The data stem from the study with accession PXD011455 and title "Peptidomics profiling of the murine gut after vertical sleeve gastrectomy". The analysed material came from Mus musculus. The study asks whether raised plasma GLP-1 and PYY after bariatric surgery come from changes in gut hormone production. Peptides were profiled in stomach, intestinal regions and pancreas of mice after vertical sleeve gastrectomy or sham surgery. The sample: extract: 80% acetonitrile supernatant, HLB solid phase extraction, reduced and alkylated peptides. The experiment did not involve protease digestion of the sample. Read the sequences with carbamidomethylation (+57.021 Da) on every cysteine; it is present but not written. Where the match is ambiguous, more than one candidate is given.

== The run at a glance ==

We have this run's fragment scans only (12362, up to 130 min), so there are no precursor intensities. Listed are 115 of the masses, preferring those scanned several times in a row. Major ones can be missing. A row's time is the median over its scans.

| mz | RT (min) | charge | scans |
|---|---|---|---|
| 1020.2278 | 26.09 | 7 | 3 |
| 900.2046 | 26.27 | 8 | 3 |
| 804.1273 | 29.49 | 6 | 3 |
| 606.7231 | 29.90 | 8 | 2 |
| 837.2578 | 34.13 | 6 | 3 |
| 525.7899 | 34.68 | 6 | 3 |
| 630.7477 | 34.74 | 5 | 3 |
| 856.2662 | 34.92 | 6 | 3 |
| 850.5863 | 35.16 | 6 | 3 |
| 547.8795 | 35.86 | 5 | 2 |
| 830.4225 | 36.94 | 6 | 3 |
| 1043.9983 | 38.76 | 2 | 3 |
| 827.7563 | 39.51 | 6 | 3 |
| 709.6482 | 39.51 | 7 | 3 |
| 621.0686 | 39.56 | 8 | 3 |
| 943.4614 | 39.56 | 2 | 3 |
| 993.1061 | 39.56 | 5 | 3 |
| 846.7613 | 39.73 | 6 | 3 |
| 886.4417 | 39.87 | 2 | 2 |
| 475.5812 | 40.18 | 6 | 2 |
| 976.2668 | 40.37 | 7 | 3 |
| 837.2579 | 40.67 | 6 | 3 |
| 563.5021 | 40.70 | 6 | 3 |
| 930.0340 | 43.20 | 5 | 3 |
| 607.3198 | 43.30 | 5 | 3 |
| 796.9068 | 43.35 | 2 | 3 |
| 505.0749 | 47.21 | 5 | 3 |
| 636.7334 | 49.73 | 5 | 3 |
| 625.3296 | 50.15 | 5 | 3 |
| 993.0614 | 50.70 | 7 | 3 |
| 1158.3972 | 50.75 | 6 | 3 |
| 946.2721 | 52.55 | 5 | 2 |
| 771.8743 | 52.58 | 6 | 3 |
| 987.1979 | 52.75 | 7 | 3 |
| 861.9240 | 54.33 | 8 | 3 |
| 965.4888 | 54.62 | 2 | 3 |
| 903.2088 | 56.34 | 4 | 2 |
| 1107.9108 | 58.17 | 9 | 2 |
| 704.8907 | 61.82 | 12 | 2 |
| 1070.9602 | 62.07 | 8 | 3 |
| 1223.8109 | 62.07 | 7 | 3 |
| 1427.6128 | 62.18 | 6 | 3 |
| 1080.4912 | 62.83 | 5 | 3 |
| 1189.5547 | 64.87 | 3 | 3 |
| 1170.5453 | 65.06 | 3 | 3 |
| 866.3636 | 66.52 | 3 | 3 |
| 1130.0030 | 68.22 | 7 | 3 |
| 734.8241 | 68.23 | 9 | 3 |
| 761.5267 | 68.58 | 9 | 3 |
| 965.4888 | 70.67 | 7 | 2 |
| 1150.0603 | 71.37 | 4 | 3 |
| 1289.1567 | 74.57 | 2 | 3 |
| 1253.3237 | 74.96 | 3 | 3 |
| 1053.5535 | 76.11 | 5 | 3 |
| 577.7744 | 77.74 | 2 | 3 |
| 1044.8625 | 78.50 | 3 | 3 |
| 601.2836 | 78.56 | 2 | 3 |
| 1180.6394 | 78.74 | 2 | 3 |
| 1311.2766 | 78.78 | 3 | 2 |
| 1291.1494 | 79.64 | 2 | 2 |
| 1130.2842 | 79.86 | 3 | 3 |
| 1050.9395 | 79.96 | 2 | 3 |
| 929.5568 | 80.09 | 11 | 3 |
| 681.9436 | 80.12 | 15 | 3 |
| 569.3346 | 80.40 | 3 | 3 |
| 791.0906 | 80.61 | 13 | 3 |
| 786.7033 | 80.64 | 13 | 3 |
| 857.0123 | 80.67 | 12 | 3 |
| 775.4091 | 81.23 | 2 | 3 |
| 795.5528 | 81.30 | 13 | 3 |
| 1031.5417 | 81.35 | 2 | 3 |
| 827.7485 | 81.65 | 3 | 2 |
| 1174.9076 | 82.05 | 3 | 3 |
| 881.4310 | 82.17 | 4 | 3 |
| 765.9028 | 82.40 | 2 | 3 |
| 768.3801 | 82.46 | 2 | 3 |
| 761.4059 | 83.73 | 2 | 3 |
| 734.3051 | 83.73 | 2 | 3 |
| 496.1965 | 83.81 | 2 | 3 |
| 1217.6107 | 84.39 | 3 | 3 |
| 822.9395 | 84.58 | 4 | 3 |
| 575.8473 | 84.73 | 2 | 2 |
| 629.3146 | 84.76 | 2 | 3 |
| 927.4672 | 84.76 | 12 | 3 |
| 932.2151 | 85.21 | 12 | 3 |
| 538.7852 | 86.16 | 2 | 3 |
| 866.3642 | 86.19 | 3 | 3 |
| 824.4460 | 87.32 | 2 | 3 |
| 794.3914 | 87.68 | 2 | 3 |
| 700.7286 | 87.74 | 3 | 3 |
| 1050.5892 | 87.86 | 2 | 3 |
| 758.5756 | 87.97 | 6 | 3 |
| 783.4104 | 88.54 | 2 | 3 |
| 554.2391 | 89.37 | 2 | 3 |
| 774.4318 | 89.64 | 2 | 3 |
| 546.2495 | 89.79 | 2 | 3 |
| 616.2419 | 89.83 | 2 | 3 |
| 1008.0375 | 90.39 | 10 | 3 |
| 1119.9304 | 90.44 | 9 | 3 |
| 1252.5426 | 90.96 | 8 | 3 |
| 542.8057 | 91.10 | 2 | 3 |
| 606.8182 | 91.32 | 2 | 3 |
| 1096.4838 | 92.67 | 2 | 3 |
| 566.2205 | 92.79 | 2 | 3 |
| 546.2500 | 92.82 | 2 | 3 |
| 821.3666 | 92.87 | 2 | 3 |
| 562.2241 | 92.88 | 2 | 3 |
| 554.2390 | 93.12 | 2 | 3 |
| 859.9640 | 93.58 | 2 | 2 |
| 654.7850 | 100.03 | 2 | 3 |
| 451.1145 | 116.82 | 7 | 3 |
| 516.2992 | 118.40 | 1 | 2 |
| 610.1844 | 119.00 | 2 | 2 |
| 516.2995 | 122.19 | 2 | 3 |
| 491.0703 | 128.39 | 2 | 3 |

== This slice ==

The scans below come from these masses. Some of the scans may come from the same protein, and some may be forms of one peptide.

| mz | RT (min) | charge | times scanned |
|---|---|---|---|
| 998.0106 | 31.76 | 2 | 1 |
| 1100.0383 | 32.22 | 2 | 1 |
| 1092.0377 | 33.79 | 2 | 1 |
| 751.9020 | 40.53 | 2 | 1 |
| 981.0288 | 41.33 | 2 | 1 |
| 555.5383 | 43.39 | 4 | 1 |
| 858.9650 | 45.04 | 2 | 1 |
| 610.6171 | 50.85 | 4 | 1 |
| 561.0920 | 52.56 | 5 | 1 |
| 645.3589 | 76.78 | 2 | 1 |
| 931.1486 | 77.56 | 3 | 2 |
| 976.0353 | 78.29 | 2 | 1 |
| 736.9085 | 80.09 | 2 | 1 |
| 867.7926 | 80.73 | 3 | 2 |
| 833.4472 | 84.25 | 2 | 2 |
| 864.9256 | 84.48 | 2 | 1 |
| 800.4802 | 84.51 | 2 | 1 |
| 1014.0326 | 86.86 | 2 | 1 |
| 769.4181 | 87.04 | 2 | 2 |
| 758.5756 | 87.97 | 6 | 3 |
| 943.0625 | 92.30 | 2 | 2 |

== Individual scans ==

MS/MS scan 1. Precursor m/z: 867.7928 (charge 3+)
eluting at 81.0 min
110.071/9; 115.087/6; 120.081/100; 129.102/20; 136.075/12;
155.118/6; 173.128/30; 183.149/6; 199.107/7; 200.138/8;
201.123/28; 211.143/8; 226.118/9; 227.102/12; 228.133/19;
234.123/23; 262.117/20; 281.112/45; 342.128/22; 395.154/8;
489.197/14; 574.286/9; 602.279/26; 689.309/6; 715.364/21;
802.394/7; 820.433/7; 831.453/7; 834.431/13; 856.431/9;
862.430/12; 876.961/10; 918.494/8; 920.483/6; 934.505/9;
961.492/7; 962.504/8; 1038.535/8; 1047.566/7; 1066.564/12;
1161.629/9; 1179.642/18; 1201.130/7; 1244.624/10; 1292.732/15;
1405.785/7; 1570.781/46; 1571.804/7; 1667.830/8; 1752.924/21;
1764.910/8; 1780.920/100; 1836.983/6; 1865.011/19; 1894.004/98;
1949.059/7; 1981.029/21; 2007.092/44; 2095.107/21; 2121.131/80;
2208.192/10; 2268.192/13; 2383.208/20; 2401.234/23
Best match: LSPEDFLIFVKATGHDPIILNFD, strong
Identified fragments:
mz,ion
110.071,immonium H
120.081,immonium F
173.128,a2
201.123,b2
281.112,y2
342.128,int PED
395.154,y3
489.197,int PEDF
602.279,int PEDFL
689.309,b6
715.364,int PEDFLI
802.394,b7
831.453,y7
876.961,b16-H2O++
1047.566,b19++
1161.629,b10
1201.130,y21++
1244.624,y22++
1981.029,b18
2383.208,y21-H2O
2401.234,y21

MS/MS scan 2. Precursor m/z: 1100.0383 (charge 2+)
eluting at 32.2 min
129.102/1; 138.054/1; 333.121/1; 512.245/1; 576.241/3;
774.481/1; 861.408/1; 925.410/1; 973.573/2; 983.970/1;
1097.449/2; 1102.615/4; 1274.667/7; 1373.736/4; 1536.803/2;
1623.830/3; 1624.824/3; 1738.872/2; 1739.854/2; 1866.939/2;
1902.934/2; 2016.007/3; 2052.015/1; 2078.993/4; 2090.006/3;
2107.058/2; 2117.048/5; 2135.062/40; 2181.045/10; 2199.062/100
Best match: M[Oxidation]GQKDSYVGDEAQSKRGILT, very strong
Identified fragments:
mz,ion
333.121,b3
512.245,b5-CH4SO
576.241,b5
774.481,y7
861.408,y16-NH3++
925.410,b8
973.573,y9
983.970,b18++
1097.449,b10
1102.615,y10
1274.667,y12
1373.736,y13
1536.803,y14
1623.830,y15
1624.824,y15 M+1
1738.872,y16
1866.939,y17
1902.934,b18-CH4SO
2016.007,b19-CH4SO
2052.015,y19
2199.062,p

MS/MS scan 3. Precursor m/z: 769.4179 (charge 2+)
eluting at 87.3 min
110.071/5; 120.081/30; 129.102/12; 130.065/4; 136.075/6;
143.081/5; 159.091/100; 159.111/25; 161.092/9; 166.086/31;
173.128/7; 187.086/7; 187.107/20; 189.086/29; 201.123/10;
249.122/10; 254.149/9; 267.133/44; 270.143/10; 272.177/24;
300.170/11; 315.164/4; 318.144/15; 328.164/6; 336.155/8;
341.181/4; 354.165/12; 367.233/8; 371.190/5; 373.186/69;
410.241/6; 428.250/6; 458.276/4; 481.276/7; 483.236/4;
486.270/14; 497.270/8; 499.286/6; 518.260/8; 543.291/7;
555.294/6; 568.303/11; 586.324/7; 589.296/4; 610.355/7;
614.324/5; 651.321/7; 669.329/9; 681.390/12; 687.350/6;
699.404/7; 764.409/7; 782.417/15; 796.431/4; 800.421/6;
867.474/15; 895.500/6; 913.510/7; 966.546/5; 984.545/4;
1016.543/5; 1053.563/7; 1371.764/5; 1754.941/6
Best match: SVWIGGSILASLSTF, very strong
Identified fragments:
mz,ion
120.081,immonium F
159.091,immonium W
159.111,a2
161.092,int ST-CO
166.086,y1
173.128,int SI-CO
187.107,b2
189.086,int ST
201.123,int SI
249.122,y2-H2O
267.133,y2
272.177,int WI-CO
300.170,int WI
315.164,int IGGS
336.155,y3-H2O
354.165,y3
373.186,b3
458.276,a4
486.270,b4
543.291,b5
669.329,b7-H2O
687.350,b7
782.417,b8-H2O
800.421,b8
895.500,b9-H2O
913.510,b9
966.546,b10-H2O
984.545,b10
1053.563,b11-H2O

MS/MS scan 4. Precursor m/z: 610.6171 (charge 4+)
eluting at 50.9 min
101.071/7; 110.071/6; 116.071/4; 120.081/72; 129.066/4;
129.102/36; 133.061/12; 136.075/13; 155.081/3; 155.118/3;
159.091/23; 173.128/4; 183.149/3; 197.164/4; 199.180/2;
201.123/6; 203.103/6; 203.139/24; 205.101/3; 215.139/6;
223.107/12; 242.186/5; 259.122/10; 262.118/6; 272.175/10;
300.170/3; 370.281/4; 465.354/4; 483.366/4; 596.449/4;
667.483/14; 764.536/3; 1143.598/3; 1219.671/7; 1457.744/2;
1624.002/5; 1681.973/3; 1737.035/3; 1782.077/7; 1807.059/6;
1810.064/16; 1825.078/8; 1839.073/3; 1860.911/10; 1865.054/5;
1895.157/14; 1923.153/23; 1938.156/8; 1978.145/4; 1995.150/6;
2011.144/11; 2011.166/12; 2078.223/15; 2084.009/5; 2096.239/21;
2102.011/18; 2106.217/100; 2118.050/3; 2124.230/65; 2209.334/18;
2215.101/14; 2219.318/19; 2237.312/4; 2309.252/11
Best match: KIKIIAPPERKYSVWIGGSILA, very strong
Identified fragments:
mz,ion
136.075,immonium Y
159.091,immonium W
173.128,int SI-CO
201.123,int SI
203.139,y2
242.186,b2
272.175,int WI-CO
300.170,int WI
370.281,b3
465.354,b4-H2O
483.366,b4
596.449,b5
667.483,b6
764.536,b7
1624.002,b14
1782.077,a15
1810.064,b15
1895.157,a16
1923.153,b16
2096.239,a19
2106.217,b19-H2O
2124.230,b19
2219.318,b20-H2O
2237.312,b20

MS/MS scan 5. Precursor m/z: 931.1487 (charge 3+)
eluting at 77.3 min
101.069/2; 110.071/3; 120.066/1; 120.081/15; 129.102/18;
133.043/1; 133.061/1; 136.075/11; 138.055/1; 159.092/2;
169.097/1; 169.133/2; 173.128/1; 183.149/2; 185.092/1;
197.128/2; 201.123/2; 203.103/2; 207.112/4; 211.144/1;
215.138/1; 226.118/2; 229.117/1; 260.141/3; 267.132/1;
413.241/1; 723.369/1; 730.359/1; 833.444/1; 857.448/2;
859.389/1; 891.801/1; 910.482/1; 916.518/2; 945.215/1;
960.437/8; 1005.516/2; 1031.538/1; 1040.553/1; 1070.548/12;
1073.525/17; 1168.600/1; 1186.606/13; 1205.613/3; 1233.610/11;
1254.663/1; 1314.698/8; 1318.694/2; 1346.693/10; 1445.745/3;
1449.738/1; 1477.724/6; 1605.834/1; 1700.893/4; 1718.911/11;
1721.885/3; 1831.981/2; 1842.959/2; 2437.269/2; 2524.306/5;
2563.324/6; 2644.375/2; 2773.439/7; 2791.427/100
Best match: LDLAGRDLTDYLMKILTERGYSFT, very strong
Identified fragments:
mz,ion
120.066,y1
120.081,immonium F
136.075,immonium Y
197.128,int LT-H2O
201.123,a2
215.138,int LT
229.117,b2
260.141,int MK
267.132,y2
413.241,b4
723.369,y12++
730.359,y6
859.389,y7
916.518,b16++
960.437,y8
1031.538,b18++
1070.548,b10
1073.525,y9
1168.600,y10-H2O
1186.606,y10
1205.613,a11
1233.610,b11
1254.663,b22-NH3++
1314.698,y11
1318.694,a12
1346.693,b12
1445.745,y12
1449.738,a13
1477.724,b13
1605.834,b14
1700.893,b15-H2O
1718.911,b15
1721.885,y14
1831.981,b16
2563.324,y22
2791.427,p

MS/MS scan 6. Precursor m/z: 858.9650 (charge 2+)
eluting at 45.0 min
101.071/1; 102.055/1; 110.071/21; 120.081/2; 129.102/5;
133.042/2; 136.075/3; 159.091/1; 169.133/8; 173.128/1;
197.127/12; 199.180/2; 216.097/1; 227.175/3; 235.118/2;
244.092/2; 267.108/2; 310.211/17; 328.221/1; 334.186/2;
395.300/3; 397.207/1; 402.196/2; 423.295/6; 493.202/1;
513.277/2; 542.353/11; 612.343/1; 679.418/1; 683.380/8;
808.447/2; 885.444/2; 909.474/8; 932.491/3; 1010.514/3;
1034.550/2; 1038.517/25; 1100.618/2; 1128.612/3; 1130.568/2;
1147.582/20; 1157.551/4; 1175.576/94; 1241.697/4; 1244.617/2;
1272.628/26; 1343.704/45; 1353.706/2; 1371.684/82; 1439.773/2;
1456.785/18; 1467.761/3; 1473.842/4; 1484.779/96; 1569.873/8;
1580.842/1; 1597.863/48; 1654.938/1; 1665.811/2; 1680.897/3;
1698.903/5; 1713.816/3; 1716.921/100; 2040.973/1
Best match: NELRVAPEEHPVLLT, very strong
Identified fragments:
mz,ion
102.055,y1-H2O
110.071,immonium H
169.133,int PV-CO
197.127,int PV
199.180,int LL-CO
216.097,a2
227.175,int LL
235.118,int HP
244.092,b2
267.108,int EH
310.211,int PVL
328.221,y3-H2O
334.186,int HPV
397.207,int VAPE
423.295,int PVLL
493.202,int PEEH
513.277,b4
542.353,y5
612.343,b5
679.418,y6
683.380,b6
808.447,y7
909.474,b8
1034.550,y9
1038.517,b9
1147.582,a10
1175.576,b10
1272.628,b11
1343.704,a12
1371.684,b12
1456.785,a13
1467.761,b13-NH3
1473.842,y13
1484.779,b13
1569.873,a14
1580.842,b14-NH3
1597.863,b14
1716.921,p

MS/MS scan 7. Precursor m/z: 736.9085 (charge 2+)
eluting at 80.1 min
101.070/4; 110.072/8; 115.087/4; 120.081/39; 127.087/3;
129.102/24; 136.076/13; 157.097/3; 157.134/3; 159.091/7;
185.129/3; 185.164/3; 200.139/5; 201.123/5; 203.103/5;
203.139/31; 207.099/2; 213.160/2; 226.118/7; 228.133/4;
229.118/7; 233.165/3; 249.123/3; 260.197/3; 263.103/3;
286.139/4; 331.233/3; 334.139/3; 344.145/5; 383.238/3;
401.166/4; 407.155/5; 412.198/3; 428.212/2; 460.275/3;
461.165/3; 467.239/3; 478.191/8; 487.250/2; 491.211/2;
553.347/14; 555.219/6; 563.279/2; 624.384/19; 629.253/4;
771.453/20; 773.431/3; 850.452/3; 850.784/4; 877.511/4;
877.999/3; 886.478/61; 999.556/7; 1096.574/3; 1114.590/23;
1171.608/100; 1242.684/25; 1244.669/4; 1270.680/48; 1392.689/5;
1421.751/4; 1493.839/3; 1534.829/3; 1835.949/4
Best match: [Acetyl]-ALRVAAFDLDGVLA, very strong
Identified fragments:
mz,ion
120.081,immonium F
129.102,int GV-CO
157.097,int GV
185.129,y2-H2O
185.164,int VL-CO
201.123,int DL-CO
203.139,y2
213.160,int VL
229.118,int DL
263.103,int FD
286.139,int LDG
334.139,int AFD
344.145,int DLD
383.238,b3
401.166,int DLDG
491.211,int FDLD
553.347,b5
624.384,b6
771.453,b7
886.478,b8
999.556,b9
1096.574,b10-H2O
1114.590,b10
1171.608,b11
1242.684,a12
1270.680,b12

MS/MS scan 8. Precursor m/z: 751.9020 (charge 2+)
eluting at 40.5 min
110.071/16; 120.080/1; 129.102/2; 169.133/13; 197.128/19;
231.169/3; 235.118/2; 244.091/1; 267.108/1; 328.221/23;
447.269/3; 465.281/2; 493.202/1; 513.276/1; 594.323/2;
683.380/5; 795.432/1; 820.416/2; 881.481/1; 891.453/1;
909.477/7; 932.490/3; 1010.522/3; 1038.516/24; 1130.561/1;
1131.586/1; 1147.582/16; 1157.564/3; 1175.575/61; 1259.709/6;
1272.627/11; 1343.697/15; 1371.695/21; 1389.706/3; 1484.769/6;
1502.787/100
Compared with scan 6, the neutral mass is about 214.13 Da lighter. Shared peaks include that scan's b2, b4, b6, b8, b9, b10, b11 and b12. Shifted by that mass: scan 6's y5 to 328.221 (y3 here), y6 to 465.281 (y4 here), y7 to 594.323 (y5 here), y9 to 820.416 (y7 here), y13 to 1259.709 (y11 here).
Best match: NELRVAPEEHPVL, very strong
Identified fragments:
mz,ion
110.071,immonium H
169.133,int PV-CO
197.128,int PV
231.169,y2
235.118,int HP
244.091,b2
267.108,int EH
328.221,y3
447.269,y4-H2O
465.281,y4
493.202,int PEEH
513.276,b4
594.323,y5
683.380,b6
820.416,y7
881.481,a8
891.453,y8
909.477,b8
1010.522,a9
1038.516,b9
1147.582,a10
1157.564,b10-H2O
1175.575,b10
1259.709,y11
1272.627,b11
1343.697,a12
1371.695,b12
1502.787,p

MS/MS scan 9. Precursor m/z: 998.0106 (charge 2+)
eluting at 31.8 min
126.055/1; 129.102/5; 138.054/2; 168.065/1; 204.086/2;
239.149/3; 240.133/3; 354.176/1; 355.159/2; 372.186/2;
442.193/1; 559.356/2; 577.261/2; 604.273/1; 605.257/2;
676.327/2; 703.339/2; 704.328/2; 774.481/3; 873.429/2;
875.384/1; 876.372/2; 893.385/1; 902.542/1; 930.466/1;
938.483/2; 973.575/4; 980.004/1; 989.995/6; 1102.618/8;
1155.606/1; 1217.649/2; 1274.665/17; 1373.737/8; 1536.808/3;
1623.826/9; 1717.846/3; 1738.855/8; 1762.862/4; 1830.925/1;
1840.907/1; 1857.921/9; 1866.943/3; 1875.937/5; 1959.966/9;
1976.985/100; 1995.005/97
Against scan 2, this peptide measures about 204.06 Da lighter. The peaks in common include scan 2's y9, y10, y12, y13, y14, y15, y16 and y17. Moved by the same mass: scan 2's b5 to 372.186 (b3 here), b10 to 893.385 (b8 here).
Best match: QKDSYVGDEAQSKRGILT, very strong
Identified fragments:
mz,ion
239.149,b2-H2O
240.133,b2-NH3
354.176,b3-H2O
355.159,b3-NH3
372.186,b3
442.193,b4-NH3
559.356,y5
604.273,b5-H2O
605.257,b5-NH3
703.339,b6-H2O
704.328,b6-NH3
774.481,y7
873.429,b16-NH3++
875.384,b8-H2O
876.372,b8-NH3
893.385,b8
902.542,y8
938.483,b17++
973.575,y9
1102.618,y10
1217.649,y11
1274.665,y12
1373.737,y13
1536.808,y14
1623.826,y15
1738.855,y16
1762.862,b16
1857.921,b17-H2O
1866.943,y17
1875.937,b17
1995.005,p

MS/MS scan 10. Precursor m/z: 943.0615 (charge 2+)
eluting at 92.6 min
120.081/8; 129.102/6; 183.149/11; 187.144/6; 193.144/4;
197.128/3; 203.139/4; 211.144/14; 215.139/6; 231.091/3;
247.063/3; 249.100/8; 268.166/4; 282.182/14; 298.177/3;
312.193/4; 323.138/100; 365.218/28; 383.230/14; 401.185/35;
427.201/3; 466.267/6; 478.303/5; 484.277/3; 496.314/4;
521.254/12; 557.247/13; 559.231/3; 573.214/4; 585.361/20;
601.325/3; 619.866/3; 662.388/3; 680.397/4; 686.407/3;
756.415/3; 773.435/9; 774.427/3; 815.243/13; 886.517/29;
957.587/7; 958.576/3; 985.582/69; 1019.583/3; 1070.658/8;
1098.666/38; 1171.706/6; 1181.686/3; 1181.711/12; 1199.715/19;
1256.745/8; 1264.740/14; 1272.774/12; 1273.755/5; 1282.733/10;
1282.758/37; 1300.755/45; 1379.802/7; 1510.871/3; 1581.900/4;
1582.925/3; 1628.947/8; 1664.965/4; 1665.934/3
Best match: [Acetyl]-AVFRSGLLVLTTPLATLA, strong
Identified fragments:
mz,ion
120.081,immonium F
183.149,int PL-CO
187.144,int LT-CO
197.128,int LT-H2O
203.139,y2
211.144,int PL
215.139,int LT
282.182,int PLA
312.193,int TPL
383.230,int TPLA
496.314,int PLATL
585.361,y6
686.407,y7
773.435,b7
886.517,b8
957.587,a9
985.582,b9
1098.666,b10
1181.711,b11-H2O
1199.715,b11
1272.774,a12
1282.758,b12-H2O
1300.755,b12
1379.802,b13-H2O
1664.965,b16-H2O

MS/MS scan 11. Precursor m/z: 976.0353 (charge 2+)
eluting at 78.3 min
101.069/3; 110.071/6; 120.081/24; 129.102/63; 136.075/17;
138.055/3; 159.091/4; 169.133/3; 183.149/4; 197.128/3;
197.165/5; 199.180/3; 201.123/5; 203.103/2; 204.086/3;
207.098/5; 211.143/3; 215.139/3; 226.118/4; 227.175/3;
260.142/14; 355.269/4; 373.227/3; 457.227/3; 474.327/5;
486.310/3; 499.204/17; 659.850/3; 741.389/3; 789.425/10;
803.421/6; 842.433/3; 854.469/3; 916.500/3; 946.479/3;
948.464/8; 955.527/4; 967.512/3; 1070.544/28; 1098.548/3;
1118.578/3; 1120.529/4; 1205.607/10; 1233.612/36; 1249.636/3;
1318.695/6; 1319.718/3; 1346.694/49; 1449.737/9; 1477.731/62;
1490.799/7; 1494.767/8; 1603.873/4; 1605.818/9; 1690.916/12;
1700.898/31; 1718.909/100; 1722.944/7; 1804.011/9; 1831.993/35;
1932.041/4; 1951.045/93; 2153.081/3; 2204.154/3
Against scan 5, the neutral mass is about 840.37 Da lighter. The peaks in common include scan 5's b10, b11, b12, b13, b14, b15, b16 and b16++. Moved by the same mass: that scan's y11 to 474.327 (y4 here), y22 to 1722.944 (y15 here).
Best match: LDLAGRDLTDYLMKILT, very strong
Identified fragments:
mz,ion
136.075,immonium Y
199.180,int IL-CO
201.123,a2
215.139,y2-H2O
227.175,int IL
260.142,int MK
355.269,int KIL
373.227,int LMK
474.327,y4
486.310,int LMKI
741.389,b7
803.421,b14++
854.469,b8
916.500,b16++
955.527,b9
967.512,p-NH3++
1070.544,b10
1205.607,a11
1233.612,b11
1318.695,a12
1346.694,b12
1449.737,a13
1477.731,b13
1605.818,b14
1690.916,a15
1700.898,b15-H2O
1718.909,b15
1722.944,y15
1831.993,b16
1951.045,p

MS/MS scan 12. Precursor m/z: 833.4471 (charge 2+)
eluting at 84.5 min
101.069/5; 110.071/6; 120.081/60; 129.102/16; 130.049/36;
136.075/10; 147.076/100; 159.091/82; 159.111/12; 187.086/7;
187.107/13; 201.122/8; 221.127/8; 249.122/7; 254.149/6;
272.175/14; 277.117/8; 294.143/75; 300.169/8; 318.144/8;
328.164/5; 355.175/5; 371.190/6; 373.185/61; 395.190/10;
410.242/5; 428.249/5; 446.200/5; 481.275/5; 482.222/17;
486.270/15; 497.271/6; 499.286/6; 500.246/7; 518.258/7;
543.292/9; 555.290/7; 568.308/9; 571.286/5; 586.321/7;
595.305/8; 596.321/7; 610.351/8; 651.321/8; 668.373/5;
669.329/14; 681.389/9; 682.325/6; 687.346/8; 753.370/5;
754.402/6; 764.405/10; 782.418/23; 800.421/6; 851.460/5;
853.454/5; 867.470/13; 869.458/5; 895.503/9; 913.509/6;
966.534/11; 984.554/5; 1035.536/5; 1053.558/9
Relative to scan 3, the neutral mass is about 128.06 Da heavier. The peaks in common include scan 3's b2, b3, b4, b5, b7, b8, b9 and b10. Shifted by that mass: that scan's y1 to 294.143 (y2 here), y2 to 395.190 (y3 here), y3 to 482.222 (y4 here).
Best match: SVWIGGSILASLSTFQ, very strong
Identified fragments:
mz,ion
101.069,immonium Q
120.081,immonium F
130.049,y1-NH3
147.076,y1
159.091,immonium W
159.111,a2
187.107,b2
201.122,int SI
221.127,int TF-CO
249.122,int TF
272.175,int WI-CO
277.117,y2-NH3
294.143,y2
300.169,int WI
355.175,b3-H2O
373.185,b3
395.190,y3
482.222,y4
486.270,b4
543.292,b5
595.305,y5
669.329,b7-H2O
687.346,b7
753.370,y7
782.418,b8-H2O
800.421,b8
895.503,b9-H2O
913.509,b9
966.534,b10-H2O
984.554,b10
1053.558,b11-H2O

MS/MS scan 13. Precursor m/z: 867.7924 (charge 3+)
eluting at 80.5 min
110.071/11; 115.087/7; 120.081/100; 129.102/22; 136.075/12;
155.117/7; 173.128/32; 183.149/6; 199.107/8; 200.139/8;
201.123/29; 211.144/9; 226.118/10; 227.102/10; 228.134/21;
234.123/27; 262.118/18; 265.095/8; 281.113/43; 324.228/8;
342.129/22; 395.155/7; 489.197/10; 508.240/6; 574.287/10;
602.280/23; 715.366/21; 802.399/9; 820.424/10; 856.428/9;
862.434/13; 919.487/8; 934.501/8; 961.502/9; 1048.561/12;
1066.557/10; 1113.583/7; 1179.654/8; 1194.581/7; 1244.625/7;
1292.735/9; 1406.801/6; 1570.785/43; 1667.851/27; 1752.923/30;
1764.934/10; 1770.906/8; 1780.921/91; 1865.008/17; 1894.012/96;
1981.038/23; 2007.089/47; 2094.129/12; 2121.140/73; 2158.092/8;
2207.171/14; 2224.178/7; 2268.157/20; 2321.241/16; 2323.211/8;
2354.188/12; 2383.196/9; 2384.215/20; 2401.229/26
Same precursor as scan 1. Recurring here: that scan's b2, b7, b18, y2, y3, y21 and y22++.
Best match: LSPEDFLIFVKATGHDPIILNFD, strong
Identified fragments:
mz,ion
110.071,immonium H
120.081,immonium F
173.128,a2
201.123,b2
281.113,y2
324.228,int PII
342.129,int PED
395.155,y3
489.197,int PEDF
508.240,y4
602.280,int PEDFL
715.366,int PEDFLI
802.399,b7
1244.625,y22++
1770.906,b16
1981.038,b18
2094.129,b19
2158.092,y19-NH3
2321.241,b21
2384.215,y21-NH3
2401.229,y21

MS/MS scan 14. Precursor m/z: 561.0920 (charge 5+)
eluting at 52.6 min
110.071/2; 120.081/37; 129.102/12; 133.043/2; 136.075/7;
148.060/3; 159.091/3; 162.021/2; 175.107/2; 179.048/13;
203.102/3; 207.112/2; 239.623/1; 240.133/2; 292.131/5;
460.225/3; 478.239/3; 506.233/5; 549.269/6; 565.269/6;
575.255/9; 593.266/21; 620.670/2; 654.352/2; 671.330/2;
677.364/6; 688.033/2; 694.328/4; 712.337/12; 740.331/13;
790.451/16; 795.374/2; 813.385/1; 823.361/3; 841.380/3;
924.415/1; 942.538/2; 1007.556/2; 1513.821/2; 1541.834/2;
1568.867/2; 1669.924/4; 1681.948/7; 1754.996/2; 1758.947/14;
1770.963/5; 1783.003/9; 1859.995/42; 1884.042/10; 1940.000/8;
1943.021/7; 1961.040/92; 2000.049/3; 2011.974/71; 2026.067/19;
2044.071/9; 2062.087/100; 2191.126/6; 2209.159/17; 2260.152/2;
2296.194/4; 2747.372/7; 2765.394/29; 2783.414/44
Best match: ERGYSFTTTAEREIVRDIKEKLC, very strong
Identified fragments:
mz,ion
120.081,immonium F
133.043,immonium C(cam)
136.075,immonium Y
175.107,int TT-CO
179.048,y1
203.102,int TT
292.131,y2
478.239,a4
506.233,b4
549.269,y4
565.269,a5
575.255,b5-H2O
593.266,b5
620.670,y15+++
654.352,y16+++
671.330,b17+++
677.364,y5
688.033,y17+++
712.337,a6
740.331,b6
790.451,y6
813.385,a7
841.380,b7
924.415,b8-H2O
1541.834,y12-NH3
1758.947,y14
1859.995,y15
1943.021,y16-H2O
1961.040,y16
2011.974,b17
2044.071,y17-H2O
2062.087,y17
2209.159,y18
2296.194,y19

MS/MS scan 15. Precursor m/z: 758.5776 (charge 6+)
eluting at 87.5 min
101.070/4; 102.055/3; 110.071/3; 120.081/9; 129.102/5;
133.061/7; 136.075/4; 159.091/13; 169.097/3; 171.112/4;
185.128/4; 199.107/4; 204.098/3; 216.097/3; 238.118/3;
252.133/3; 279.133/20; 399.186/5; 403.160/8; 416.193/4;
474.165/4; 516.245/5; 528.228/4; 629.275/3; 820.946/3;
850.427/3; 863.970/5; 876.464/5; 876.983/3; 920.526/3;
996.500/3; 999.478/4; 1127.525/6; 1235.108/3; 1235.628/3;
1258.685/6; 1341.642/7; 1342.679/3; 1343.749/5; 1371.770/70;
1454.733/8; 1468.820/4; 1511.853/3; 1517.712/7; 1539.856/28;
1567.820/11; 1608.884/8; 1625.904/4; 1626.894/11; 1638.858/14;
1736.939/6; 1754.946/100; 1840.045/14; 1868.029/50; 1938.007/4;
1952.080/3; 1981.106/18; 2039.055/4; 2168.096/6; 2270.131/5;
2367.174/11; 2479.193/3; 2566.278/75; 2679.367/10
Best match: unidentified

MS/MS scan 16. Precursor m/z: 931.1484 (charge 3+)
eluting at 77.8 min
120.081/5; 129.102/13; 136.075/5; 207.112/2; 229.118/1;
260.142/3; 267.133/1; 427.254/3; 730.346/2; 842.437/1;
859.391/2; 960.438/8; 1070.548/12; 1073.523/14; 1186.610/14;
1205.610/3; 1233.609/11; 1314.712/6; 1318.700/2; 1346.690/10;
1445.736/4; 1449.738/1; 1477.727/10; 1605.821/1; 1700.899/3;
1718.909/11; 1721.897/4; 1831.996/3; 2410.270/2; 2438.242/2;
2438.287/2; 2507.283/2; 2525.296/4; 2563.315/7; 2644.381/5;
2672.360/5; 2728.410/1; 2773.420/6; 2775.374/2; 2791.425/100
Same precursor as scan 5. The peaks in common include that scan's y7, y8, y9, y10, y11, y12, y14 and y22.
Best match: LDLAGRDLTDYLMKILTERGYSFT, very strong
Identified fragments:
mz,ion
120.081,immonium F
136.075,immonium Y
229.118,b2
260.142,int MK
267.133,y2
730.346,y6
859.391,y7
960.438,y8
1070.548,b10
1073.523,y9
1186.610,y10
1205.610,a11
1233.609,b11
1314.712,y11
1318.700,a12
1346.690,b12
1445.736,y12
1449.738,a13
1477.727,b13
1605.821,b14
1700.899,b15-H2O
1718.909,b15
1721.897,y14
1831.996,b16
2410.270,a21
2438.287,b21
2507.283,b22-H2O
2525.296,b22
2563.315,y22
2644.381,a23
2672.360,b23
2791.425,p

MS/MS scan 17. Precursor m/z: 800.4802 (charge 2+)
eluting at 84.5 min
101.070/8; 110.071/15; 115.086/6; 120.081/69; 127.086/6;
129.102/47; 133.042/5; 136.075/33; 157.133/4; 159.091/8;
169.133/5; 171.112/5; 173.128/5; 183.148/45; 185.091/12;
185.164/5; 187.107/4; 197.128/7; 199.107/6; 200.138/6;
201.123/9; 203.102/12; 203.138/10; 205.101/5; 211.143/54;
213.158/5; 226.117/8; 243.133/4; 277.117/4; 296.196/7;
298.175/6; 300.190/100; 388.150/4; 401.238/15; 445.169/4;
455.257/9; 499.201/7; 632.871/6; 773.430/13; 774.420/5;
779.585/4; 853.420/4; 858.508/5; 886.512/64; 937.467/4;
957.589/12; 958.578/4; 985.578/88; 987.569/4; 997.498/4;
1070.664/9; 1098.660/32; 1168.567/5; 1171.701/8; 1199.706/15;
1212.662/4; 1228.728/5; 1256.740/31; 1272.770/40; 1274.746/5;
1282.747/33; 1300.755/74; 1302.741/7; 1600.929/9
Against scan 10, the neutral mass is about 285.16 Da lighter. Shared peaks include scan 10's b7, b8, b9, b10, b11, b12 and y2. Shifted by that mass: scan 10's y6 to 300.190 (y3 here), y7 to 401.238 (y4 here).
Best match: [Acetyl]-AVFRSGLLVLTTPLA, very strong
Identified fragments:
mz,ion
120.081,immonium F
171.112,int GL
183.148,int PL-CO
185.091,int TT-H2O
185.164,int LV-CO
199.107,int TP
203.102,int TT
203.138,y2
211.143,int PL
213.158,int LV
300.190,y3
401.238,y4
773.430,b7
886.512,b8
957.589,a9
985.578,b9
1070.664,a10
1098.660,b10
1199.706,b11
1282.747,b12-H2O
1300.755,b12

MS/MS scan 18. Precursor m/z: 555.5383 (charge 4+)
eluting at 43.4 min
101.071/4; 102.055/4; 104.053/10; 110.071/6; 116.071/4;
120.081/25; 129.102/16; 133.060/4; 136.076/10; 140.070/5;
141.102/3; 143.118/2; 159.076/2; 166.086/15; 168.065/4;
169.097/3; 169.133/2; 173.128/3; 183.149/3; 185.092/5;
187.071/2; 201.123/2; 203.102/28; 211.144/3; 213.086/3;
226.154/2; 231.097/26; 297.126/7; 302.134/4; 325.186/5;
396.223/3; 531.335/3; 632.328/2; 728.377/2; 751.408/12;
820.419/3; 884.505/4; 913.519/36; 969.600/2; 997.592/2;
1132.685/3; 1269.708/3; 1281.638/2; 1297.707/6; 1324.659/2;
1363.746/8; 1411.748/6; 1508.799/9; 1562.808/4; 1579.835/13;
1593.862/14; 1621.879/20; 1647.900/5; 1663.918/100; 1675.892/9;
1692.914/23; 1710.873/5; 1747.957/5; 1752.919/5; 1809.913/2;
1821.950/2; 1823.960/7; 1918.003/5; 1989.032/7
Best match: TEAPLNPKANREKMTQIMF, strong
Identified fragments:
mz,ion
101.071,immonium Q
102.055,immonium E
104.053,immonium M
120.081,immonium F
166.086,y1
203.102,a2
213.086,b2-H2O
231.097,b2
297.126,y2
302.134,b3
325.186,int PLN
396.223,int APLN
1562.808,b14-H2O
1809.913,b16
1918.003,y16
1989.032,y17

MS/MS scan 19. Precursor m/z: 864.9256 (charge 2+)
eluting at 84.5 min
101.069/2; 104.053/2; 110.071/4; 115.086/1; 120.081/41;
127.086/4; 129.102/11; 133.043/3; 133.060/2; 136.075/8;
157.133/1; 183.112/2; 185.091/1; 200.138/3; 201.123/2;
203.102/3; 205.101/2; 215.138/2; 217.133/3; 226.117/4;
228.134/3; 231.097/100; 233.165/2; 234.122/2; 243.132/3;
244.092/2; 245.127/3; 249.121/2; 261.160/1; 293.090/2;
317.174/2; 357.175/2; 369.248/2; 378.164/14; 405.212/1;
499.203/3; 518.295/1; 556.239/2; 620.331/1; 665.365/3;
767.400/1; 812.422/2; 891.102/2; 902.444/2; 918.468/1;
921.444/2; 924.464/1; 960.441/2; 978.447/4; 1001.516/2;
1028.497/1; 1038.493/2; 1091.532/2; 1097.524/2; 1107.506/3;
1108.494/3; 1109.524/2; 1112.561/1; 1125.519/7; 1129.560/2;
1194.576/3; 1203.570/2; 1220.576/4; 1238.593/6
Best match: IEGSNSVFSGFLLFPD, strong
Identified fragments:
mz,ion
120.081,immonium F
215.138,a2
217.133,int FP-CO
231.097,y2
233.165,int FL-CO
243.132,b2
245.127,int FP
261.160,int FL
378.164,y3
405.212,int SGFL
960.441,b10-H2O
978.447,b10
1097.524,a11
1107.506,b11-H2O
1108.494,b11-NH3
1125.519,b11
1220.576,b12-H2O
1238.593,b12

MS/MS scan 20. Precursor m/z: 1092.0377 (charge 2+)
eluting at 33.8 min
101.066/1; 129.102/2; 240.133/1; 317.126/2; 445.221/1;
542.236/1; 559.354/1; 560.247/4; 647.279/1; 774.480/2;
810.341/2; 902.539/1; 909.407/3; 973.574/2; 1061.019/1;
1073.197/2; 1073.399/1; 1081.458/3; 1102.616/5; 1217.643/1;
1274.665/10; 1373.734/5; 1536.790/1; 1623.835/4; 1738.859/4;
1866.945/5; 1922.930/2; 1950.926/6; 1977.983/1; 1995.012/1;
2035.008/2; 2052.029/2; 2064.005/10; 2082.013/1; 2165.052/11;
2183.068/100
Relative to scan 2, the neutral mass is about 16.00 Da lighter. Recurring here: scan 2's y10, y12, y13, y14, y15, y16, y17 and y19. Shifted by that mass: scan 2's b3 to 317.126, b5 to 560.247, b8 to 909.407, b10 to 1081.458.
Best match: MGQKDSYVGDEAQSKRGILT, very strong
Identified fragments:
mz,ion
317.126,b3
445.221,b4
542.236,b5-H2O
559.354,y5
560.247,b5
647.279,b6
774.480,y7
810.341,b7
902.539,y8
909.407,b8
973.574,y9
1081.458,b10
1102.616,y10
1217.643,y11
1274.665,y12
1373.734,y13
1536.790,y14
1623.835,y15
1738.859,y16
1866.945,y17
1922.930,a18
1950.926,b18
1977.983,y18-NH3
1995.012,y18
2035.008,y19-NH3
2052.029,y19
2064.005,b19
2183.068,p

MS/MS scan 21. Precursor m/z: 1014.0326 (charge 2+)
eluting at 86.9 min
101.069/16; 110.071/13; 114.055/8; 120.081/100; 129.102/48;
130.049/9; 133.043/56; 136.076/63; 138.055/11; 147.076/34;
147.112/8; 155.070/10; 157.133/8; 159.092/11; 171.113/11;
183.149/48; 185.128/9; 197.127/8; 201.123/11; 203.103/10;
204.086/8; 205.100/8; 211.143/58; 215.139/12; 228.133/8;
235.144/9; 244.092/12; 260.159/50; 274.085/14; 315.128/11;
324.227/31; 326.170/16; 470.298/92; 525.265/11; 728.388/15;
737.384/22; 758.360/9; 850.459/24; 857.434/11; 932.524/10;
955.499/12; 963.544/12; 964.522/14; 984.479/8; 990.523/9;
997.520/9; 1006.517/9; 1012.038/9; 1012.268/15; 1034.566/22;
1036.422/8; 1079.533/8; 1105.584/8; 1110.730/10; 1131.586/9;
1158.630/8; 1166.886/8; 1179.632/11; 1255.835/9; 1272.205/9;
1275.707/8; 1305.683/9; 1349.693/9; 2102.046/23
Best match: VLDGVLMELQDCALPLLQ, strong
Identified fragments:
mz,ion
101.069,immonium Q
130.049,y1-NH3
133.043,immonium C(cam)
147.076,y1
260.159,y2
470.298,y4
728.388,b7
857.434,b8

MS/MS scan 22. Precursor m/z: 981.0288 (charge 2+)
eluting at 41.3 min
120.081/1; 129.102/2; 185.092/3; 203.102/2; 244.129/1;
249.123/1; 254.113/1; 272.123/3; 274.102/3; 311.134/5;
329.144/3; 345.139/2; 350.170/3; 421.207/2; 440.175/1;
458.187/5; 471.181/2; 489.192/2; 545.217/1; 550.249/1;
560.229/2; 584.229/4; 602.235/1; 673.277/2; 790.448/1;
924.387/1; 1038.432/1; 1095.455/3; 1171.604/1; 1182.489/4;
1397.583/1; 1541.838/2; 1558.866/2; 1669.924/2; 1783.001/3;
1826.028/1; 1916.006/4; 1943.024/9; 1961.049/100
Best match: TTAEREIVRDIKEKLC, strong
Identified fragments:
mz,ion
185.092,b2-H2O
203.102,b2
790.448,y6
1171.604,b10
1541.838,b13
1558.866,y12
1669.924,b14
1783.001,b15
1961.049,p

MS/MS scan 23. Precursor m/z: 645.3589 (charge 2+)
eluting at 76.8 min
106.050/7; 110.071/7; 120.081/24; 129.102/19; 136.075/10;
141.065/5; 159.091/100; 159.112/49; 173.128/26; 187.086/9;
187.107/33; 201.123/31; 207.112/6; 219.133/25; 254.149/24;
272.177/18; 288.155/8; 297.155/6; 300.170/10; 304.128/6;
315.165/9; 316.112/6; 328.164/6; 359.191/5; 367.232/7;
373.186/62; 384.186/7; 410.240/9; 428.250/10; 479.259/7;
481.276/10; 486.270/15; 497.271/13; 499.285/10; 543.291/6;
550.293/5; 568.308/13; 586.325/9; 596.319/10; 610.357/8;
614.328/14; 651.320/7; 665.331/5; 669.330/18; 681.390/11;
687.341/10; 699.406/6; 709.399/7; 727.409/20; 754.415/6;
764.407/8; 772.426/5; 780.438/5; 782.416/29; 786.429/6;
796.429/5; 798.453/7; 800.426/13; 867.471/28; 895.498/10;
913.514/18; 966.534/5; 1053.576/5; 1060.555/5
Against scan 3, the neutral mass is about 248.12 Da lighter. The peaks in common include scan 3's b2, b3, b4, b5, b7, b8 and b9. Shifted by that mass: scan 3's y3 to 106.050 (y1 here).
Best match: SVWIGGSILASLS, very strong
Identified fragments:
mz,ion
106.050,y1
159.091,immonium W
159.112,a2
187.107,b2
201.123,y2-H2O
219.133,y2
272.177,int WI-CO
288.155,y3-H2O
300.170,int WI
315.165,int IGGS
359.191,y4-H2O
373.186,b3
486.270,b4
543.291,b5
669.330,b7-H2O
687.341,b7
782.416,b8-H2O
786.429,y9-H2O
800.426,b8
895.498,b9-H2O
913.514,b9
966.534,b10-H2O
1053.576,b11-H2O

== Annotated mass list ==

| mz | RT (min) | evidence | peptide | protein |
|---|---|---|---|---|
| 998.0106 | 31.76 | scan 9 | QKDSYVGDEAQSKRGILT | Actb (or a close relative) |
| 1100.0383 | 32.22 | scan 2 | M[Oxidation]GQKDSYVGDEAQSKRGILT | Actb (or a close relative) |
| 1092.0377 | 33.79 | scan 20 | MGQKDSYVGDEAQSKRGILT | Actb (or a close relative) |
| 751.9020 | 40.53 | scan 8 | NELRVAPEEHPVL | Actb (or a close relative) |
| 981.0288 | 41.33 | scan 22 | TTAEREIVRDIKEKLC | Actb (or a close relative) |
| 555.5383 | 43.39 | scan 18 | TEAPLNPKANREKMTQIMF | Actb (or a close relative) |
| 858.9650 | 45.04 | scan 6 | NELRVAPEEHPVLLT | Actb (or a close relative) |
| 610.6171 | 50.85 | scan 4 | KIKIIAPPERKYSVWIGGSILA | Actb (or a close relative) |
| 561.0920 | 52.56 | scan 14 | ERGYSFTTTAEREIVRDIKEKLC | Actb (or a close relative) |
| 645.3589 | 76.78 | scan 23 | SVWIGGSILASLS | Actb (or a close relative) |
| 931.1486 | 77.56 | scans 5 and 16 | LDLAGRDLTDYLMKILTERGYSFT | Actb (or a close relative) |
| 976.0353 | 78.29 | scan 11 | LDLAGRDLTDYLMKILT | Actb (or a close relative) |
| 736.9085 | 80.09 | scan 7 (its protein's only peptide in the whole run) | [Acetyl]-ALRVAAFDLDGVLA | Ephx2 (rests on one peptide) |
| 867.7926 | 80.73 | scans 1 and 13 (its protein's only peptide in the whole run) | LSPEDFLIFVKATGHDPIILNFD | Prorsd1 (rests on one peptide) |
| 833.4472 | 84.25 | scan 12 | SVWIGGSILASLSTFQ | Actb (or a close relative) |
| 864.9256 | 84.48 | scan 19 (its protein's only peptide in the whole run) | IEGSNSVFSGFLLFPD | C1qc (rests on one peptide) |
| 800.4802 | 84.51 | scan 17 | [Acetyl]-AVFRSGLLVLTTPLA | Coasy |
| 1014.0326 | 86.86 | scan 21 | VLDGVLMELQDCALPLLQ | Mdh1 |
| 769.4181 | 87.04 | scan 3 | SVWIGGSILASLSTF | Actb (or a close relative) |
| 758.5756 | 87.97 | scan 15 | unlabelled | - |
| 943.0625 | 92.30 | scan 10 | [Acetyl]-AVFRSGLLVLTTPLATLA | Coasy |

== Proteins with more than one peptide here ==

- Scans 2, 3, 4, 5, 6, 8, 9, 11, 12, 14, 16, 18, 20, 22 and 23: 13 peptides of Actin, cytoplasmic 1 (Actb, P60710). These scans cover residues 47-66, 92-124, 178-217 and 326-353 of its 375 residues. Each could also come from a close relative.
- Scans 10 and 17: 2 peptides of Bifunctional coenzyme A synthase (Coasy, Q9DBL7). These scans cover residues 2-19 of its 563 residues.